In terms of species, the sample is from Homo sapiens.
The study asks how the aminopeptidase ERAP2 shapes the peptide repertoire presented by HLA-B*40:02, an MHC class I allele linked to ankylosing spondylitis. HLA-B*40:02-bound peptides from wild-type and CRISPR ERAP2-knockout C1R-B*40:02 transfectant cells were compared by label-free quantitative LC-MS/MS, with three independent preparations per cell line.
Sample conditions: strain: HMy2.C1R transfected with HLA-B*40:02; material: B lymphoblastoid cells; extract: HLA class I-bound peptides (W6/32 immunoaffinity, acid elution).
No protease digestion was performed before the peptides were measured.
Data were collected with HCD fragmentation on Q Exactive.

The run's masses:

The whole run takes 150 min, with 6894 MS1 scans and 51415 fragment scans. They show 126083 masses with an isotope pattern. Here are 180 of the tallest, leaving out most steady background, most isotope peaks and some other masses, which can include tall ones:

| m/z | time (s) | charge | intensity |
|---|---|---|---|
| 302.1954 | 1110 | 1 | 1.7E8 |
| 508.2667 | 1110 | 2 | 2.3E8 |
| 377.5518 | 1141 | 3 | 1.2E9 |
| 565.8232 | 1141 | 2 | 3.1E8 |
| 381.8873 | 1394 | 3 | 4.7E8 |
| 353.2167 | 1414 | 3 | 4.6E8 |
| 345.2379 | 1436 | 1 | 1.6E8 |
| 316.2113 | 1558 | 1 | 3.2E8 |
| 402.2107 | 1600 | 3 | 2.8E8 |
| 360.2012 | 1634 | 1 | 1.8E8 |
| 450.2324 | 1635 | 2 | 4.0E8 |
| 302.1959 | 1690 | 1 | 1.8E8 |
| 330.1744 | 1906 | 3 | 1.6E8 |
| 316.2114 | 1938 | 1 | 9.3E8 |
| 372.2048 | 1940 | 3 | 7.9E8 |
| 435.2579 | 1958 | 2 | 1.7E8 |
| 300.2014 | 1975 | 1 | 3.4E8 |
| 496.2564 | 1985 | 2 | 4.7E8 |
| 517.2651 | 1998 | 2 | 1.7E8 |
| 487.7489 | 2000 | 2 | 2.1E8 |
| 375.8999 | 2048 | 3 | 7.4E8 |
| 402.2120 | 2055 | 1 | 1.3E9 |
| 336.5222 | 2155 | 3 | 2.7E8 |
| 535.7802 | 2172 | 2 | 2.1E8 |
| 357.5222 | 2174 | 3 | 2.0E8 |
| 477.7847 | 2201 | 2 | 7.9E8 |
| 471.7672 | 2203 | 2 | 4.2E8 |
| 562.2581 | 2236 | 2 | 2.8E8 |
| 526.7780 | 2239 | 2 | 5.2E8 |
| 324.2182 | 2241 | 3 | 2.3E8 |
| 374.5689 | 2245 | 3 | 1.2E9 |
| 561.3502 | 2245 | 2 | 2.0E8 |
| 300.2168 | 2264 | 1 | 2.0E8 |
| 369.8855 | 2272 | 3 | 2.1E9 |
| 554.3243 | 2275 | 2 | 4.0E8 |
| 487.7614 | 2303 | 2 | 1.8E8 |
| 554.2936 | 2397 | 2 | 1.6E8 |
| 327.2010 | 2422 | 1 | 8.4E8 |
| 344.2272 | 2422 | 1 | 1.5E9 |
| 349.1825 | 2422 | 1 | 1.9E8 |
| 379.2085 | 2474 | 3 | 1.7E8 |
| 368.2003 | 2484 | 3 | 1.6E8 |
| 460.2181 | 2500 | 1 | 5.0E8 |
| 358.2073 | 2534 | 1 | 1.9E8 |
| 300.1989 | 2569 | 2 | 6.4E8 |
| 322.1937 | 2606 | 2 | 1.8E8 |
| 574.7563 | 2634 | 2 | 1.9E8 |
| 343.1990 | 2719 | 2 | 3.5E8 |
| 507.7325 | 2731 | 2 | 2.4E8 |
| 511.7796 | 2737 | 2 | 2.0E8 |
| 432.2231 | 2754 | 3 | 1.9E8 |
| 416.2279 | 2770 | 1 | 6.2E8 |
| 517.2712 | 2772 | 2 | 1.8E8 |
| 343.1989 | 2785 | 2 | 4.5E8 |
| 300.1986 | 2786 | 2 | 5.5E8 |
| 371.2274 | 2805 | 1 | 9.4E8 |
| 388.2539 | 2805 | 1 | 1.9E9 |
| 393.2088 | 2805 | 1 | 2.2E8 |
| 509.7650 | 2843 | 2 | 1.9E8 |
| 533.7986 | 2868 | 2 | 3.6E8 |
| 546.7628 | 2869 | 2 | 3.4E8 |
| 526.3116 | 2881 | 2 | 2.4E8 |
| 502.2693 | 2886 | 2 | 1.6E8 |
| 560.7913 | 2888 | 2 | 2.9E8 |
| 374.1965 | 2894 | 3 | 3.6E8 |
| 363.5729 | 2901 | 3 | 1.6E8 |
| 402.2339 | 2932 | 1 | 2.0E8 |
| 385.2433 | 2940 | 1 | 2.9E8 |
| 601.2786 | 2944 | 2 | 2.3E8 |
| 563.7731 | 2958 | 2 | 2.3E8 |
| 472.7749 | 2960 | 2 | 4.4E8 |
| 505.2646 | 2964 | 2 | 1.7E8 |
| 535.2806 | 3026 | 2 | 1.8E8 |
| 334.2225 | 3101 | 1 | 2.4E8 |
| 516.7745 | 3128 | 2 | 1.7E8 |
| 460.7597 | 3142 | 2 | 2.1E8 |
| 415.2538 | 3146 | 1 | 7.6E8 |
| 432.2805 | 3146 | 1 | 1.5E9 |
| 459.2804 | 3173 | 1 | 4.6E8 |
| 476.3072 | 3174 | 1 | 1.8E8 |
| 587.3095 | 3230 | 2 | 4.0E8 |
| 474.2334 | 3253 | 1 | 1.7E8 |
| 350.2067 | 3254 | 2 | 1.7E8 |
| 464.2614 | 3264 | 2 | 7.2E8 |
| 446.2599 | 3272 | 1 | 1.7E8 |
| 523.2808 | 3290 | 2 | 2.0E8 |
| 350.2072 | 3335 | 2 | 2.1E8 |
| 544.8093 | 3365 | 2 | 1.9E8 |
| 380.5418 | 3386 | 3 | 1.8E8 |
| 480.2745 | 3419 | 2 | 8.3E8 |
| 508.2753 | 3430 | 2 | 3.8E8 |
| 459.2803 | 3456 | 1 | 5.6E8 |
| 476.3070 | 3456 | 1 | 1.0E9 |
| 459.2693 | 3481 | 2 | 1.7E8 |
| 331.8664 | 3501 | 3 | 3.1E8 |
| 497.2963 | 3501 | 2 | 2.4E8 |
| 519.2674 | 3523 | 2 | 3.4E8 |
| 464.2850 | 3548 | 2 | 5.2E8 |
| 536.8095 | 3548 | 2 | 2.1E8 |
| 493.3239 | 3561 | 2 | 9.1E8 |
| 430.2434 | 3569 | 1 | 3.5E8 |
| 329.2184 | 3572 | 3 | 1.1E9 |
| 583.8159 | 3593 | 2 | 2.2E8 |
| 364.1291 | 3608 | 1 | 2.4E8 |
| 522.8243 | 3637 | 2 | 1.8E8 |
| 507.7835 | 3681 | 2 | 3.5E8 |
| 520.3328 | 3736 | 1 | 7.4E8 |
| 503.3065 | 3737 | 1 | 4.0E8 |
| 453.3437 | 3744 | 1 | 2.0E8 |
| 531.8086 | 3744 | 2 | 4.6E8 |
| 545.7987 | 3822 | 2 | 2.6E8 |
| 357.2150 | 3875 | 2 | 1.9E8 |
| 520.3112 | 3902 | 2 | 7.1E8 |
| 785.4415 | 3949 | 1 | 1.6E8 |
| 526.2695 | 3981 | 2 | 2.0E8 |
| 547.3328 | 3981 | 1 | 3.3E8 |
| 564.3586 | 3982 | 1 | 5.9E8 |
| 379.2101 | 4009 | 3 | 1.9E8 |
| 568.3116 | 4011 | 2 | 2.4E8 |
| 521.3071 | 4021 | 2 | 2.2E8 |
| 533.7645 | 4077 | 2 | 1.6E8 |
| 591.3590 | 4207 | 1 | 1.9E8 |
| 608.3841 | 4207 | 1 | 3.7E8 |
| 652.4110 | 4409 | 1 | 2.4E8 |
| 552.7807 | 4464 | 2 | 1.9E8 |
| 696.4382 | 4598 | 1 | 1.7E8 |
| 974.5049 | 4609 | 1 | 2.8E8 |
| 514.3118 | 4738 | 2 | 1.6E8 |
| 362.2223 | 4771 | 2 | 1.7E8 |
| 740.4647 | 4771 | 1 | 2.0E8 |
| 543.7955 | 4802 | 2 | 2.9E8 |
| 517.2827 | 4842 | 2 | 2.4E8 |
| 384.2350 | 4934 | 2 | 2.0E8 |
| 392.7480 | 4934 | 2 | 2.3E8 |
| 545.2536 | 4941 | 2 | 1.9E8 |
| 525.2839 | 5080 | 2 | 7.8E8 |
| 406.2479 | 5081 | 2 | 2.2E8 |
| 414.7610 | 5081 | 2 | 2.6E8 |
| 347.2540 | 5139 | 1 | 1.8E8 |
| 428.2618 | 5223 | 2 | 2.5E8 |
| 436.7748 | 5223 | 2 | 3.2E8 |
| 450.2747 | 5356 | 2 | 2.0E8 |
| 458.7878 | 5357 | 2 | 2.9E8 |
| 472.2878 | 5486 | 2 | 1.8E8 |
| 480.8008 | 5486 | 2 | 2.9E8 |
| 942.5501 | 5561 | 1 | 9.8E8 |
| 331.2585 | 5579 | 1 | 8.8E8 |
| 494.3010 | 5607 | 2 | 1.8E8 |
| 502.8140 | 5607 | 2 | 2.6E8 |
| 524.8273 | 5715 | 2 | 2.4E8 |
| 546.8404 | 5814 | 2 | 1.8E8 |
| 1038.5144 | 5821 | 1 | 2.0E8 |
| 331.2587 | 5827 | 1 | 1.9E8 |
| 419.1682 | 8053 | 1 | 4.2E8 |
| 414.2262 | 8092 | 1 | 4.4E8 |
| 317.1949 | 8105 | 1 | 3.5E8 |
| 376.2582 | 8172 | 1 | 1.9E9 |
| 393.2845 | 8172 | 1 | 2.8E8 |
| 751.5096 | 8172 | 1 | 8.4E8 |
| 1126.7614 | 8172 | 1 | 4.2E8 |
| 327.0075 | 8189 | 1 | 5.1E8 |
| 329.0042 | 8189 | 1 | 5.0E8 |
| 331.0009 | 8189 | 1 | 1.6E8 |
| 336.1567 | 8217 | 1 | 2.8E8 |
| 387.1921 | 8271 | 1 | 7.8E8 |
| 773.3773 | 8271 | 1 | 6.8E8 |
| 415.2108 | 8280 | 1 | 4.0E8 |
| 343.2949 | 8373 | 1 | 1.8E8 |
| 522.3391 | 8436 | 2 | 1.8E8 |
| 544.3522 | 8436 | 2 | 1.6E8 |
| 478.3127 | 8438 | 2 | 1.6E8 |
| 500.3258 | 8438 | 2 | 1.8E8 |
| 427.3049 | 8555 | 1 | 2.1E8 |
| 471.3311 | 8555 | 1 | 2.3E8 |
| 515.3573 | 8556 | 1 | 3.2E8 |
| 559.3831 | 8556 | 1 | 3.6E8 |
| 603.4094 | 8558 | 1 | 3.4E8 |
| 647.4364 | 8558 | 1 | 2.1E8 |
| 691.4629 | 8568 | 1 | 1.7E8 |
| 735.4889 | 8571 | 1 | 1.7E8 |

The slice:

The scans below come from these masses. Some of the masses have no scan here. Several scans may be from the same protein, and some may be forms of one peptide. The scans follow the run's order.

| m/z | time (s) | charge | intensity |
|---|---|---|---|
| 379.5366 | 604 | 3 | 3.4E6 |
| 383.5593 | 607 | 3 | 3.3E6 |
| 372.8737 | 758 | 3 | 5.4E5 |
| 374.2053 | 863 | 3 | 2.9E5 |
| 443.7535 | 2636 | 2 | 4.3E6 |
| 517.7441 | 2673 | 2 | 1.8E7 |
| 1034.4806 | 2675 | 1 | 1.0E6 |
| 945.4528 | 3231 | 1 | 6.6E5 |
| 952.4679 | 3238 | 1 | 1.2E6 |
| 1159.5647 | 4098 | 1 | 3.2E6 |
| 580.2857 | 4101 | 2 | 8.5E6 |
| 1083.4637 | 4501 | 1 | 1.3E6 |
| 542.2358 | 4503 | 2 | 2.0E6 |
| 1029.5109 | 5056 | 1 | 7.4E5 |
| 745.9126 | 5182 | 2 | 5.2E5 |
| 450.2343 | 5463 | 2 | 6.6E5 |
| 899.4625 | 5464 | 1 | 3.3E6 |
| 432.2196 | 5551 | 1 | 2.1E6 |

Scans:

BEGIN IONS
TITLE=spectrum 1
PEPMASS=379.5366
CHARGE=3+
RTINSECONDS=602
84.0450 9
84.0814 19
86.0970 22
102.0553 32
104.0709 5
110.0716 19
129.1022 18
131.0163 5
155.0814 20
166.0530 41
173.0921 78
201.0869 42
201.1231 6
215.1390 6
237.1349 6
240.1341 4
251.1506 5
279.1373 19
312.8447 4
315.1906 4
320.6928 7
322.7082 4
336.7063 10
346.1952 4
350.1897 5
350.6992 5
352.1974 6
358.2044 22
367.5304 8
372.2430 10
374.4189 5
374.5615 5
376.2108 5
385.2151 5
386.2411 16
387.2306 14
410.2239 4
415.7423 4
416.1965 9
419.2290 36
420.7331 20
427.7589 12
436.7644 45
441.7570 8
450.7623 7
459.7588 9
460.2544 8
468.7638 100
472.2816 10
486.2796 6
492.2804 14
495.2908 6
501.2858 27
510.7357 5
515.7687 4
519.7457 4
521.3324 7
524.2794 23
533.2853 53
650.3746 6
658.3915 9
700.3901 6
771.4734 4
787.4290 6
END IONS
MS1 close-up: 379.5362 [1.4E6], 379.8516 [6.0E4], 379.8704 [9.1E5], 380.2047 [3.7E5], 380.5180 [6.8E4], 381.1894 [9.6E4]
Best hit: AEVHRKHIM[Oxidation]
Confidence in the match: 99%
Close rivals: nothing close
Source protein: Large ribosomal subunit protein uL18 (RPL5, P46777)
Peak annotations: 468.7638 -> y7++; 173.0921 -> a2+; 533.2853 -> y8++; 436.7644 -> y7-CH4SO++; 201.0869 -> b2+; 166.0530 -> y1+; 419.2290 -> y6++; 102.0553 -> Imm-E; 501.2858 -> y8-CH4SO++; 524.2794 -> y8-H2O++; 86.0970 -> Imm-L/I; 358.2044 -> precursor-CH4SO+++; 420.7331 -> b7-H2O++; 84.0814 -> Imm-K-NH3; 279.1373 -> y2+; 110.0716 -> Imm-H; 387.2306 -> y6-CH4SO++; 416.1965 -> y3+; 84.0450 -> Imm-E-H2O; 460.2544 -> y7-NH3++; 521.3324 -> internal-VHRK; 700.3901 -> y5+; 215.1390 -> y2-CH4SO+; 352.1974 -> y3-CH4SO+; 237.1349 -> internal-VH; 486.2796 -> b8++; 350.6992 -> y5++; 251.1506 -> internal-HI; 312.8447 -> y7+++

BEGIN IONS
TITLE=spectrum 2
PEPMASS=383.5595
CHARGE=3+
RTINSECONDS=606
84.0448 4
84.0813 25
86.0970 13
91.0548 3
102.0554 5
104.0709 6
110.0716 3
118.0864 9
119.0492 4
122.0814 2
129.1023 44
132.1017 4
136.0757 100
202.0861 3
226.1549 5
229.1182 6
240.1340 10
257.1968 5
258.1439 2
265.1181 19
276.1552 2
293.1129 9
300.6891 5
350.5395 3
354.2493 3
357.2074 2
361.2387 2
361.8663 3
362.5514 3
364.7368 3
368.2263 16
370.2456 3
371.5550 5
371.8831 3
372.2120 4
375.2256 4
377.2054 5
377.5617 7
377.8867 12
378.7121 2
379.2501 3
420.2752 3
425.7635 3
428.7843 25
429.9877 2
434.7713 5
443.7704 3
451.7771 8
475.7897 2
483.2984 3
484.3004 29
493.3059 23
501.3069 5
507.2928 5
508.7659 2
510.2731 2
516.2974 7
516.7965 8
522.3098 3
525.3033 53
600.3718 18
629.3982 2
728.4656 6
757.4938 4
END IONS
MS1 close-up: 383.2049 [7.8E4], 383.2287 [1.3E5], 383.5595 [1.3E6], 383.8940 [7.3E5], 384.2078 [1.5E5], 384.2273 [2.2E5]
Best hit: YEKKPKKEV
Confidence in the match: 99%
Close rivals: nothing close
Source protein: Large ribosomal subunit protein uL18 (RPL5, P46777)
Peak annotations: 136.0757 -> Imm-Y; 484.3004 -> y8-H2O++; 428.7843 -> y7++; 84.0813 -> Imm-K-NH3; 493.3059 -> y8++; 265.1181 -> a2+; 600.3718 -> y5+; 377.8867 -> precursor-NH3+++; 240.1340 -> internal-EK-H2O; 118.0864 -> y1+; 293.1129 -> b2+; 516.7965 -> b8++ M+1; 451.7771 -> b7++; 516.2974 -> b8++; 728.4656 -> y6+; 229.1182 -> y2-H2O+; 102.0554 -> Imm-E; 300.6891 -> y5++; 226.1549 -> internal-KP; 507.2928 -> b8-H2O++; 257.1968 -> internal-KK; 84.0448 -> Imm-E-H2O; 375.2256 -> y3+; 364.7368 -> y6++; 354.2493 -> internal-KKP; 420.2752 -> y7-NH3++; 258.1439 -> internal-EK

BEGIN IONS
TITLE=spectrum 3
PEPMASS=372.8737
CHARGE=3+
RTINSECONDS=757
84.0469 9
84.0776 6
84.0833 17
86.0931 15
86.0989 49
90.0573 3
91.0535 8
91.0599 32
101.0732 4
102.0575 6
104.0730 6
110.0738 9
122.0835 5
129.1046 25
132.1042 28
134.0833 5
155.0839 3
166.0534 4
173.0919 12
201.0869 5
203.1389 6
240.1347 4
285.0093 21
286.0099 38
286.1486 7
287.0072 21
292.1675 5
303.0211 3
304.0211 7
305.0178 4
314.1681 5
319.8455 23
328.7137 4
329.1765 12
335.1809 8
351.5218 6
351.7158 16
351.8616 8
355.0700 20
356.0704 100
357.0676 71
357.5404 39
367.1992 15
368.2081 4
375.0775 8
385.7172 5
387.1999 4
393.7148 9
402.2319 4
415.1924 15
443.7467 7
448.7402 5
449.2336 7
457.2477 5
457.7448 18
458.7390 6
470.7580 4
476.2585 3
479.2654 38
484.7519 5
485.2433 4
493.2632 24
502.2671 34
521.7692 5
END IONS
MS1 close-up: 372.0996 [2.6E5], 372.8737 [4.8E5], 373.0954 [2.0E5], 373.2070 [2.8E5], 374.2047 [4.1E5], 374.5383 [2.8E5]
Best hit: REESRKQAL
Confidence in the match: 75%
Close rivals: other (prob. 25%)
Source protein: Ankyrin repeat and KH domain-containing protein 1 (ANKHD1, Q8IWZ3), if the peptide is right
Peak annotations: 86.0989 -> Imm-L/I; 132.1042 -> y1+; 493.2632 -> b8++; 457.7448 -> b7++; 351.7158 -> y6++; 415.1924 -> b3+; 367.1992 -> precursor-NH3+++; 393.7148 -> b6++; 286.1486 -> b2+; 449.2336 -> b7-NH3++; 203.1389 -> y2+; 484.7519 -> b8-NH3++; 314.1681 -> y3-NH3+; 448.7402 -> b7-H2O++; 387.1999 -> a3+

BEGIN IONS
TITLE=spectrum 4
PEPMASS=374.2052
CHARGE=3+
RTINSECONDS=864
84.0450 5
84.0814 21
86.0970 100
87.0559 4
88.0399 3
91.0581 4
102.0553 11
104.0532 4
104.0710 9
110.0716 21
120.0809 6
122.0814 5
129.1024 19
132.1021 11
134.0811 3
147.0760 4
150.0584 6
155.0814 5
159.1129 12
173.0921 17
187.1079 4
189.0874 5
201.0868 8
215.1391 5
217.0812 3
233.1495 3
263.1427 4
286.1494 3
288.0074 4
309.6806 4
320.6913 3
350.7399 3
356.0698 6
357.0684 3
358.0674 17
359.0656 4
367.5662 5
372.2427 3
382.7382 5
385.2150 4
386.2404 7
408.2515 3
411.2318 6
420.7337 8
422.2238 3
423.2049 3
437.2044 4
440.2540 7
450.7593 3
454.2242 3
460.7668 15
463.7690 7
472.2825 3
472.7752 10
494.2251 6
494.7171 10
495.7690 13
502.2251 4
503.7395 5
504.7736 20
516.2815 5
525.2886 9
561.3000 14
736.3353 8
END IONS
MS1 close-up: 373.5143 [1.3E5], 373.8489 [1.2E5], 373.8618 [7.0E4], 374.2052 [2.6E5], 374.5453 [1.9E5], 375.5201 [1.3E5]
Against scan 1, the neutral mass is about 15.99 Da lighter. The peaks in common include that scan's b2+. Shifted by that mass, divided by the ion's charge: that scan's y1+ to 150.0584, y2+ to 263.1427, y6++ to 411.2318, y7++ to 460.7668, y8++ to 525.2886.
Best hit: AEVHRKHIM
Confidence in the match: 99%
Close rivals: nothing close
Source protein: Large ribosomal subunit protein uL18 (RPL5, P46777)
Peak annotations: 86.0970 -> Imm-L/I; 84.0814 -> Imm-K-NH3; 110.0716 -> Imm-H; 173.0921 -> a2+; 460.7668 -> y7++; 102.0553 -> Imm-E; 525.2886 -> y8++; 420.7337 -> b7-H2O++; 201.0868 -> b2+; 150.0584 -> y1+; 411.2318 -> y6++; 84.0450 -> Imm-E-H2O; 516.2815 -> y8-H2O++; 104.0532 -> Imm-M; 263.1427 -> y2+

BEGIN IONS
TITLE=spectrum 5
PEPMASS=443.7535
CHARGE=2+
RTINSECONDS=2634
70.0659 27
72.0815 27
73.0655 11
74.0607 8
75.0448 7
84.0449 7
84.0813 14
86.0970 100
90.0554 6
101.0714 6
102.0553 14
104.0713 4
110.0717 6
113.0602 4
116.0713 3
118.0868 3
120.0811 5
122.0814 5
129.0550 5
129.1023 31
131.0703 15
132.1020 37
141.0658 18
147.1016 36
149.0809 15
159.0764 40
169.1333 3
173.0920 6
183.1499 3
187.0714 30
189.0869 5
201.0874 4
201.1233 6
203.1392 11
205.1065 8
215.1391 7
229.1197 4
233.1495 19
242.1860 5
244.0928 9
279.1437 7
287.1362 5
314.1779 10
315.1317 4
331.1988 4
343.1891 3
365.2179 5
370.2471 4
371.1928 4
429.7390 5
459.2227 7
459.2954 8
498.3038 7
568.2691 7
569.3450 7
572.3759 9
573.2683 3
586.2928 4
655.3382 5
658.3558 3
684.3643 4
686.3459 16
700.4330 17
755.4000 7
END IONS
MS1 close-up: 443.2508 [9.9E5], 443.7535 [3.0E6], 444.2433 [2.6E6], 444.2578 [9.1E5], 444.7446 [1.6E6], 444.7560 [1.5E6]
Best hit: GEGALKQAL
Confidence in the match: 99%
Close rivals: nothing close
Source protein: Elongation factor G, mitochondrial (GFM1, Q96RP9)
Peak annotations: 86.0970 -> Imm-L/I; 159.0764 -> a2+; 132.1020 -> y1+; 187.0714 -> b2+; 700.4330 -> y7+; 102.0553 -> Imm-E; 84.0813 -> Imm-K-NH3; 203.1392 -> y2+; 244.0928 -> b3+; 572.3759 -> y5+; 459.2954 -> y4+; 84.0449 -> Imm-E-H2O; 755.4000 -> b8+; 101.0714 -> Imm-Q; 287.1362 -> a4+; 684.3643 -> b7+; 331.1988 -> y3+; 370.2471 -> internal-LKQ; 315.1317 -> b4+; 371.1928 -> internal-EGAL

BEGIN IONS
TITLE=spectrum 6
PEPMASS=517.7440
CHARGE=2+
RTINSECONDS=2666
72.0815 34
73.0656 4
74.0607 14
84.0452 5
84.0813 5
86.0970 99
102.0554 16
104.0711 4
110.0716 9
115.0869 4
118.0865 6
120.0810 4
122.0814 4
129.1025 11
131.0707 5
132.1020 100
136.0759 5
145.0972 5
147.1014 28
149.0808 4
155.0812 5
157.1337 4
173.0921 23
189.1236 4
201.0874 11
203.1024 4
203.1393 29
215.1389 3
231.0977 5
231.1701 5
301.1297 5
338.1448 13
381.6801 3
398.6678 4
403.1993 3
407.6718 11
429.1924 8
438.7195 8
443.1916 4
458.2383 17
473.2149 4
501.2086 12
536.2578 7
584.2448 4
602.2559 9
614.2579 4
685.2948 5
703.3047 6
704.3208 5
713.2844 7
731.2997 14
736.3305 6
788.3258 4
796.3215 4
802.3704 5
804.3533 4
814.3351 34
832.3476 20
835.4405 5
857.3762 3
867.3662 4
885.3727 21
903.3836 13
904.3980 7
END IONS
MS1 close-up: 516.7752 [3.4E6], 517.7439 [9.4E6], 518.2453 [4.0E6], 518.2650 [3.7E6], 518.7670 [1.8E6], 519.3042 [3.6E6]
Best hit: AEHYTETAL
Confidence in the match: 99%
Close rivals: nothing close
Source protein: SRSF protein kinase 1 (SRPK1, Q96SB4)
Peak annotations: 132.1020 -> y1+; 86.0970 -> Imm-L/I; 814.3351 -> b7-H2O+; 203.1393 -> y2+; 173.0921 -> a2+; 885.3727 -> b8-H2O+; 832.3476 -> b7+; 102.0554 -> Imm-E; 731.2997 -> b6+; 74.0607 -> Imm-T; 903.3836 -> b8+; 338.1448 -> b3+; 501.2086 -> b4+; 407.6718 -> b7-H2O++; 201.0874 -> b2+; 602.2559 -> b5+; 110.0716 -> Imm-H; 713.2844 -> b6-H2O+; 703.3047 -> a6+; 84.0452 -> Imm-E-H2O; 231.0977 -> internal-TE; 301.1297 -> internal-HY; 136.0759 -> Imm-Y; 584.2448 -> b5-H2O+; 473.2149 -> y8-H2O++; 804.3533 -> a7+; 443.1916 -> b8-H2O++; 203.1024 -> internal-TE-CO

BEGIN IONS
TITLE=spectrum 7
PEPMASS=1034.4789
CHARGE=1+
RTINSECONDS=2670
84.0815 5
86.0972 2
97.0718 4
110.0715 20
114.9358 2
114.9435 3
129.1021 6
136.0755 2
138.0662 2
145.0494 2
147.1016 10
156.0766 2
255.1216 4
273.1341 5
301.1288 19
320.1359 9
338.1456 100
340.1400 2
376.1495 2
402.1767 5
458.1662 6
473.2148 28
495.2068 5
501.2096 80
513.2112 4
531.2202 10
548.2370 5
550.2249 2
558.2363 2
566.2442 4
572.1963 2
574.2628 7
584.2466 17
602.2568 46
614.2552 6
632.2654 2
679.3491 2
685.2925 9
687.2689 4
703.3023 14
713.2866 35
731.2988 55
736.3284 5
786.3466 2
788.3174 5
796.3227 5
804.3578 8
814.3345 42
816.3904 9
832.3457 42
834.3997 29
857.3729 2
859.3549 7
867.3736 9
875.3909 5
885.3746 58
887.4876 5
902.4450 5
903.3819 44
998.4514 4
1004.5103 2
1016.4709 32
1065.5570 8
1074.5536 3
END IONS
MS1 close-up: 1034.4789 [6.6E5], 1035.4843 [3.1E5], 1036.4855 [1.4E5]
The same neutral mass as scan 6, in a different charge state and at about the same time. Shared peaks include that scan's b3+, b4+, b5+, b6+, b7+ and b8+.
Best hit: AEHYTETAL
Confidence in the match: 99%
Close rivals: nothing close
Source protein: SRSF protein kinase 1 (SRPK1, Q96SB4)
Peak annotations: 338.1456 -> b3+; 501.2096 -> b4+; 885.3746 -> b8-H2O+; 731.2988 -> b6+; 602.2568 -> b5+; 903.3819 -> b8+; 832.3457 -> b7+; 814.3345 -> b7-H2O+; 713.2866 -> b6-H2O+; 1016.4709 -> precursor-H2O+; 834.3997 -> y7+; 473.2148 -> a4+; 110.0715 -> Imm-H; 301.1288 -> internal-HY; 584.2466 -> b5-H2O+; 703.3023 -> a6+; 531.2202 -> internal-EHYT; 816.3904 -> y7-H2O+; 574.2628 -> a5+; 875.3909 -> a8+; 273.1341 -> internal-HY-CO; 402.1767 -> internal-HYT; 495.2068 -> internal-YTET; 86.0972 -> Imm-L/I; 136.0755 -> Imm-Y

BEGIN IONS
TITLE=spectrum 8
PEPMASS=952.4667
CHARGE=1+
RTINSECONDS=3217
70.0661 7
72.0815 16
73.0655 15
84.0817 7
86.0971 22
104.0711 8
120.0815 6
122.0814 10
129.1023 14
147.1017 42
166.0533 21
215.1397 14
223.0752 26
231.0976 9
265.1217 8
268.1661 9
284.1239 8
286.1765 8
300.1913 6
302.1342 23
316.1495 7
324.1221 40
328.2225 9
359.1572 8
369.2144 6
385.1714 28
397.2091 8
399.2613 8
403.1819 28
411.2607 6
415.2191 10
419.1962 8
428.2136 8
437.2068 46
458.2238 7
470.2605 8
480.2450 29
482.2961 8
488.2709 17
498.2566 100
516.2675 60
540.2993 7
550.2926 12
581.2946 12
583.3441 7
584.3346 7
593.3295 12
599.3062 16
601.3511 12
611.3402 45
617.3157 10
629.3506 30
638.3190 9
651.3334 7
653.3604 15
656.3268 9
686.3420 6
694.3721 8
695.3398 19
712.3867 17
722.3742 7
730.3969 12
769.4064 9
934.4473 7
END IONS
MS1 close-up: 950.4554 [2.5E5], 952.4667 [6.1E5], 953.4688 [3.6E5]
Best hit: TEATLITGM[Oxidation]
Confidence in the match: 99%
Close rivals: nothing close
Source protein: Solute carrier organic anion transporter family member 4A1 (SLCO4A1, Q96BD0)
Peak annotations: 498.2566 -> b5-H2O+; 516.2675 -> b5+; 437.2068 -> y4+; 611.3402 -> b6-H2O+; 324.1221 -> y3+; 629.3506 -> b6+; 385.1714 -> b4-H2O+; 403.1819 -> b4+; 223.0752 -> y2+; 302.1342 -> b3+; 86.0971 -> Imm-L/I; 166.0533 -> y1+; 712.3867 -> b7-H2O+; 488.2709 -> a5+; 215.1397 -> internal-TL; 550.2926 -> y5+; 601.3511 -> a6+; 730.3969 -> b7+; 415.2191 -> internal-EATL; 328.2225 -> internal-TLI; 268.1661 -> internal-ATL-H2O; 231.0976 -> b2+; 769.4064 -> b8-H2O+; 419.1962 -> y4-H2O+; 286.1765 -> internal-ATL; 399.2613 -> internal-ATLI; 651.3334 -> y6+; 722.3742 -> y7+; 934.4473 -> precursor-H2O+

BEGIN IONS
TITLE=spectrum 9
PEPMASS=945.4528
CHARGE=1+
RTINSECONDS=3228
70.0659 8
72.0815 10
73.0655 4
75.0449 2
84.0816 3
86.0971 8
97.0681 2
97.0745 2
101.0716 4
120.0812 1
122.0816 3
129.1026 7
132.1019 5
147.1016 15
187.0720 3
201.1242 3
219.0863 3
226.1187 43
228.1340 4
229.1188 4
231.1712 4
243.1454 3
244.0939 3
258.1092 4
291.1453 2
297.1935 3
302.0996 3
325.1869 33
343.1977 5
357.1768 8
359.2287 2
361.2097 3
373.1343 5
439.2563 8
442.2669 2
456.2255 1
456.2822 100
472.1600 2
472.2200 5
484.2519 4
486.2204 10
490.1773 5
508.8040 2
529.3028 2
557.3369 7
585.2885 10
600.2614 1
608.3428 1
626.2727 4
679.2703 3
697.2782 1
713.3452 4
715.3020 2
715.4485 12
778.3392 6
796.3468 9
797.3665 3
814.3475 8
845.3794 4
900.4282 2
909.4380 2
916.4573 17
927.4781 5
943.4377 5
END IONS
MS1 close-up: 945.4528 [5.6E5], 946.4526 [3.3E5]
Best hit: GEDSTPQVL
Confidence in the match: 99%
Close rivals: nothing close
Source protein: Gamma-tubulin complex component 5 (TUBGCP5, Q96RT8)
Peak annotations: 456.2822 -> y4+; 226.1187 -> internal-PQ; 325.1869 -> internal-PQV; 72.0815 -> Imm-V; 796.3468 -> b8-H2O+; 70.0659 -> Imm-P; 86.0971 -> Imm-L/I; 814.3475 -> b8+; 439.2563 -> y4-NH3+; 557.3369 -> y5+; 490.1773 -> b5+; 132.1019 -> y1+; 228.1340 -> internal-QV; 231.1712 -> y2+; 101.0716 -> Imm-Q; 187.0720 -> b2+; 302.0996 -> b3+; 715.3020 -> b7+; 472.1600 -> b5-H2O+; 359.2287 -> y3+; 697.2782 -> b7-H2O+

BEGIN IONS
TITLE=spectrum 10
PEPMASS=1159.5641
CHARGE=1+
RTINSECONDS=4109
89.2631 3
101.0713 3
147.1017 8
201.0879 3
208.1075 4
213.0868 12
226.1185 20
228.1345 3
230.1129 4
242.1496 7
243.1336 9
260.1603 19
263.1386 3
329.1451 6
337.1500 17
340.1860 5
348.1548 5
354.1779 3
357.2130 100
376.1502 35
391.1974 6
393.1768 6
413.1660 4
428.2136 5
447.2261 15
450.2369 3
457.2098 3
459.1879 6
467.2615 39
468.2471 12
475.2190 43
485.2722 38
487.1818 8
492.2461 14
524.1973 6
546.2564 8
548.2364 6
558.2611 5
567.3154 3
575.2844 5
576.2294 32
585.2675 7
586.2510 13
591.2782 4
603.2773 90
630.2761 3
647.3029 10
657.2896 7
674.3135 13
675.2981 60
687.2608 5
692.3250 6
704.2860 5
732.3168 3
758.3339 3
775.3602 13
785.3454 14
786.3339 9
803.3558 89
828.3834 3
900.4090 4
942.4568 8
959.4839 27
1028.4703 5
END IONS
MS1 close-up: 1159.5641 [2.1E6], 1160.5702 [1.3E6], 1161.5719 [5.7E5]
Best hit: AEPDYVQPQL
Confidence in the match: 99%
Close rivals: nothing close
Source protein: PHD finger protein 12 (PHF12, Q96QT6)
Peak annotations: 357.2130 -> y3+; 603.2773 -> internal-PDYVQ; 803.3558 -> b7+; 675.2981 -> b6+; 475.2190 -> internal-PDYV; 467.2615 -> y4-H2O+; 485.2722 -> y4+; 376.1502 -> internal-PDY; 576.2294 -> b5+; 959.4839 -> y8+; 226.1185 -> internal-QP; 260.1603 -> y2+; 785.3454 -> b7-H2O+; 775.3602 -> a7+; 213.0868 -> internal-PD; 647.3029 -> a6+; 786.3339 -> b7-NH3+; 942.4568 -> y8-NH3+; 242.1496 -> y2-H2O+; 657.2896 -> b6-H2O+; 391.1974 -> internal-YVQ; 548.2364 -> a5+; 1028.4703 -> b9+; 413.1660 -> b4+; 900.4090 -> b8+; 263.1386 -> internal-YV; 228.1345 -> internal-VQ; 201.0879 -> b2+; 101.0713 -> Imm-Q; 354.1779 -> internal-QPQ; 567.3154 -> y5-NH3+

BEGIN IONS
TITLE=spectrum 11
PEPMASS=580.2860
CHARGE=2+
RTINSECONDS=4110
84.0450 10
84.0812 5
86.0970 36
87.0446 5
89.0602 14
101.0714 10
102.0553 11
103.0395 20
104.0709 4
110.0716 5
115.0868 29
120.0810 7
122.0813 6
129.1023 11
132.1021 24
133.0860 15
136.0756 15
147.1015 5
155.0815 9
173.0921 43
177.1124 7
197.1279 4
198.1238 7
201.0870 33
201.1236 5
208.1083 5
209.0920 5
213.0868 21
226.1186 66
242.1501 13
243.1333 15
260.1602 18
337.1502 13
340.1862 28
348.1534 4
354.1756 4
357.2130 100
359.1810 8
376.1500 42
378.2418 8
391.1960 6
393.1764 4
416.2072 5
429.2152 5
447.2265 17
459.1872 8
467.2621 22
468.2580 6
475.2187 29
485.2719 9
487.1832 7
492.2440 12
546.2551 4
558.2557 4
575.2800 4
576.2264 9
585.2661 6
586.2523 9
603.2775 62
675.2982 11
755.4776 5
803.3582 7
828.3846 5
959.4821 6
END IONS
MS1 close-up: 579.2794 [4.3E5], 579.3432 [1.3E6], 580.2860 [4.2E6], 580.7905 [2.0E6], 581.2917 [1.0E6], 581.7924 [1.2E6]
The same neutral mass as scan 10, at another charge and at about the same time. Recurring here: that scan's b2+, b5+, b6+, b7+, y2+, y3+, y4+ and y8+.
Best hit: AEPDYVQPQL
Confidence in the match: 99%
Close rivals: nothing close
Source protein: PHD finger protein 12 (PHF12, Q96QT6)
Peak annotations: 357.2130 -> y3+; 603.2775 -> internal-PDYVQ; 173.0921 -> a2+; 376.1500 -> internal-PDY; 86.0970 -> Imm-L/I; 201.0870 -> b2+; 475.2187 -> internal-PDYV; 340.1862 -> y3-NH3+; 132.1021 -> y1+; 467.2621 -> y4-H2O+; 260.1602 -> y2+; 243.1333 -> y2-NH3+; 136.0756 -> Imm-Y; 242.1501 -> y2-H2O+; 675.2982 -> b6+; 102.0553 -> Imm-E; 101.0714 -> Imm-Q; 84.0450 -> Imm-E-H2O; 576.2264 -> b5+; 485.2719 -> y4+; 803.3582 -> b7+; 959.4821 -> y8+; 391.1960 -> internal-YVQ; 354.1756 -> internal-QPQ

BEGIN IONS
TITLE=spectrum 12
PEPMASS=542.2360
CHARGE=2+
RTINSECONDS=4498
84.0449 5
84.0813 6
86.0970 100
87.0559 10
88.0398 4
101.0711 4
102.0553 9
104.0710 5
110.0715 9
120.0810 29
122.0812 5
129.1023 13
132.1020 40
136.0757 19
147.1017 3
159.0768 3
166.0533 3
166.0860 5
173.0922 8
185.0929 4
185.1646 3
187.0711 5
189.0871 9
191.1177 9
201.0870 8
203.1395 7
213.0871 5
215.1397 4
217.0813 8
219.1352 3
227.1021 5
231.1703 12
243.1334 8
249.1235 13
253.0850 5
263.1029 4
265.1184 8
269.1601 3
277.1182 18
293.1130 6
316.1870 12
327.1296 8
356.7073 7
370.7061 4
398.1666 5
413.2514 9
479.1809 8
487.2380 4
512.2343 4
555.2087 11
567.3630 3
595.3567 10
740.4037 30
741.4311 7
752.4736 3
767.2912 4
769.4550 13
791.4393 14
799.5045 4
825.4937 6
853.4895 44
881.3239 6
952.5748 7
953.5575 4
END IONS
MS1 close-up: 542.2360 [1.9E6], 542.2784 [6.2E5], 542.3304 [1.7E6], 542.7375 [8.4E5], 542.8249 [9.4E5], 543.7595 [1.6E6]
Best hit: FEYDPDNAL
Confidence in the match: 99%
Close rivals: nothing close
Source protein: DNA-directed RNA polymerase II subunit RPB3 (POLR2C, P19387)
Peak annotations: 86.0970 -> Imm-L/I; 132.1020 -> y1+; 120.0810 -> Imm-F; 136.0757 -> Imm-Y; 277.1182 -> b2+; 249.1235 -> a2+; 555.2087 -> b4+; 87.0559 -> Imm-N; 102.0553 -> Imm-E; 327.1296 -> internal-PDN; 203.1395 -> y2+; 881.3239 -> b7+; 84.0449 -> Imm-E-H2O; 398.1666 -> internal-PDNA; 88.0398 -> Imm-D; 767.2912 -> b6+; 512.2343 -> y5-NH3+

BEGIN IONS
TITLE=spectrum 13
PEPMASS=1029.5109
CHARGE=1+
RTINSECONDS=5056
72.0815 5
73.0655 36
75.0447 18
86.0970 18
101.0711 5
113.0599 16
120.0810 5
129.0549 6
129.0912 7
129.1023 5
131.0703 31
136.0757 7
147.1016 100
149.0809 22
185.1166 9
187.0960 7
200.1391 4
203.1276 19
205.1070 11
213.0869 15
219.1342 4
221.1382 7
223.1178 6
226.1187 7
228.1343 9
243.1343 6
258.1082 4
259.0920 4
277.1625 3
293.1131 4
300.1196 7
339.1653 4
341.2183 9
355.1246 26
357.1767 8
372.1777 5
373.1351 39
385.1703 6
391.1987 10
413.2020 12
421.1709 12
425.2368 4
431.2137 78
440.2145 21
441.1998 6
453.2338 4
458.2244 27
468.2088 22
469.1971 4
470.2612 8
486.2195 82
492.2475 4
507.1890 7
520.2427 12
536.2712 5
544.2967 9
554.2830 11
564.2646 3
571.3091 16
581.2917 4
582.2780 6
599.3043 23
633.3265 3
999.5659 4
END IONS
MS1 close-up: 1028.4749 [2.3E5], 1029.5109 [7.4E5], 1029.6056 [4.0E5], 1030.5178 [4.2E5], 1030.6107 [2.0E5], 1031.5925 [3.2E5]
Best hit: EENLIPDSL
Confidence in the match: 95%
Close rivals: nothing close
Source protein: Zinc finger protein 507 (ZNF507, Q8TCN5)
Peak annotations: 486.2195 -> b4+; 431.2137 -> y4+; 373.1351 -> b3+; 458.2244 -> a4+; 599.3043 -> b5+; 468.2088 -> b4-H2O+; 86.0970 -> Imm-L/I; 571.3091 -> a5+; 413.2020 -> y4-H2O+; 341.2183 -> internal-NLI; 544.2967 -> y5+; 357.1767 -> internal-ENL; 470.2612 -> internal-ENLI; 300.1196 -> internal-PDS; 582.2780 -> b5-NH3+; 469.1971 -> b4-NH3+; 339.1653 -> internal-ENL-H2O; 259.0920 -> b2+; 581.2917 -> b5-H2O+; 219.1342 -> y2+

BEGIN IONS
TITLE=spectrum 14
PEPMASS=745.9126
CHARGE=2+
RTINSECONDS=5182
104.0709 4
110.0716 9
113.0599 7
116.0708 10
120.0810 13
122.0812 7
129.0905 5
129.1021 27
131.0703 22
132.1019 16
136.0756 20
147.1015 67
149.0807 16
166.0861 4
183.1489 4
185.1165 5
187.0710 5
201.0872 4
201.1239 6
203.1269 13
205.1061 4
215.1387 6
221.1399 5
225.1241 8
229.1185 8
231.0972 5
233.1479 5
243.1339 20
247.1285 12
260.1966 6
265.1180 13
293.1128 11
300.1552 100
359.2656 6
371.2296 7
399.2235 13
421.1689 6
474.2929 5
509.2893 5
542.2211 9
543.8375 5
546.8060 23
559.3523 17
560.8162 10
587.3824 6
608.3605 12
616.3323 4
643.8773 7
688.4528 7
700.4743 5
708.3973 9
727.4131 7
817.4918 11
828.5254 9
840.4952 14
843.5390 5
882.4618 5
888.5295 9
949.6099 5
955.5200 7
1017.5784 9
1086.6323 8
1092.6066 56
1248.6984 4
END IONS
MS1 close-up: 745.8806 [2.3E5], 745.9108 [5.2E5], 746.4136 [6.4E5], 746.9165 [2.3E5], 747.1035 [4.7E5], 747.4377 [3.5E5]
Best hit: [Acetyl]-SIGVPIKVLHEAEG
Confidence in the match: 99%
Close rivals: nothing close
Source protein: Small nuclear ribonucleoprotein Sm D3 (SNRPD3, P62318)
Peak annotations: 300.1552 -> b3+; 1092.6066 -> y10+; 546.8060 -> y10++; 243.1339 -> b2+; 399.2235 -> b4+; 608.3605 -> b11++; 708.3973 -> b13++; 110.0716 -> Imm-H; 542.2211 -> y5+; 225.1241 -> b2-H2O+; 371.2296 -> a4+; 643.8773 -> b12++; 688.4528 -> internal-PIKVLH; 215.1387 -> a2+; 882.4618 -> y8+; 543.8375 -> b10++; 949.6099 -> b9+; 187.0710 -> y2-H2O+; 1248.6984 -> y12+; 616.3323 -> y12-NH3++

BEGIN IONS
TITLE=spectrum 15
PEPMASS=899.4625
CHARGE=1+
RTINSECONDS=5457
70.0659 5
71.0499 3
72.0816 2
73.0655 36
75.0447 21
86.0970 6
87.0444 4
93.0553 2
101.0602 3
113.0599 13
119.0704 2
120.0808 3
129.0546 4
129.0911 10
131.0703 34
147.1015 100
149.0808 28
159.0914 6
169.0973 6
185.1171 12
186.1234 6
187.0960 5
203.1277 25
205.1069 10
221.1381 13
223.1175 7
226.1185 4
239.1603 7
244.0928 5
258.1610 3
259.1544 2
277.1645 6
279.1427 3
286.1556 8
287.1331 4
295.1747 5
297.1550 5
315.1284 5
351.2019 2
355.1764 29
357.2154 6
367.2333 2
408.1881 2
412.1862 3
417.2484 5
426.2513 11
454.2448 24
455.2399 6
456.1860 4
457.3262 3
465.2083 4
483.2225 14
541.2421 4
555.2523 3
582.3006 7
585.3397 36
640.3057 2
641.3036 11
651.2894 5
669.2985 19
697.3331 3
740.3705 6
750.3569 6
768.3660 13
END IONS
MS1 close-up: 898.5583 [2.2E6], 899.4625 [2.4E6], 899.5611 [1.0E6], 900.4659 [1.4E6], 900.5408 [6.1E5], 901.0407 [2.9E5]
Best hit: GEGAPAWVL
Confidence in the match: 99%
Close rivals: nothing close
Source protein: Gasdermin-D (GSDMD, P57764)
Peak annotations: 585.3397 -> y5+; 355.1764 -> internal-PAW; 454.2448 -> internal-PAWV; 669.2985 -> b7+; 483.2225 -> b6+; 768.3660 -> b8+; 641.3036 -> a7+; 159.0914 -> Imm-W; 740.3705 -> a8+; 86.0970 -> Imm-L/I; 750.3569 -> b8-H2O+; 70.0659 -> Imm-P; 651.2894 -> b7-H2O+; 315.1284 -> b4+; 297.1550 -> internal-GAPA; 417.2484 -> y3+; 244.0928 -> b3+; 465.2083 -> b6-H2O+; 287.1331 -> a4+; 226.1185 -> internal-GAP; 412.1862 -> b5+; 72.0816 -> Imm-V

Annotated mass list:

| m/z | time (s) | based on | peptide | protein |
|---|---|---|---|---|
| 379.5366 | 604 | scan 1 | AEVHRKHIM[Oxidation] | RPL5 |
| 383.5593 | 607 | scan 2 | YEKKPKKEV | RPL5 |
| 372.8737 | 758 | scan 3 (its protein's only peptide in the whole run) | REESRKQAL (uncertain) | ANKHD1, if the peptide is right (rests on one peptide) |
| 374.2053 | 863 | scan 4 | AEVHRKHIM | RPL5 |
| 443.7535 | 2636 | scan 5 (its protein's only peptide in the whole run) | GEGALKQAL | GFM1 (rests on one peptide) |
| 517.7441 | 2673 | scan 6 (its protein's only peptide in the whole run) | AEHYTETAL | SRPK1 (rests on one peptide) |
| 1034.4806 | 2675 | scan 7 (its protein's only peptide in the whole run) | AEHYTETAL | SRPK1 (rests on one peptide) |
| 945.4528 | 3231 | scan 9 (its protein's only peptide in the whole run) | GEDSTPQVL | TUBGCP5 (rests on one peptide) |
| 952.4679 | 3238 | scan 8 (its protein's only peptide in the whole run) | TEATLITGM[Oxidation] | SLCO4A1 (rests on one peptide) |
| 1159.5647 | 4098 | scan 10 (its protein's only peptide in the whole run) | AEPDYVQPQL | PHF12 (rests on one peptide) |
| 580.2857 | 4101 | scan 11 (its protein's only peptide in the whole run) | AEPDYVQPQL | PHF12 (rests on one peptide) |
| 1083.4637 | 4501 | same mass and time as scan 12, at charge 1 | FEYDPDNAL | POLR2C |
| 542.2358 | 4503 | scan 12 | FEYDPDNAL | POLR2C |
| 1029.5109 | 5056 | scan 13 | EENLIPDSL | ZNF507 |
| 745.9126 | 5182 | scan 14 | [Acetyl]-SIGVPIKVLHEAEG | SNRPD3 |
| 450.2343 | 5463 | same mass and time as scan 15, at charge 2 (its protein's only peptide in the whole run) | GEGAPAWVL | GSDMD (rests on one peptide) |
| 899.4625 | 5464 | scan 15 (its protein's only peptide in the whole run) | GEGAPAWVL | GSDMD (rests on one peptide) |
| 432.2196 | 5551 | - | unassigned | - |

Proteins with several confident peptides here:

- Scans 1, 2 and 4: 2 peptides of Large ribosomal subunit protein uL18 (RPL5, P46777). These scans cover residues 192-200 and 253-261 of its 297 residues.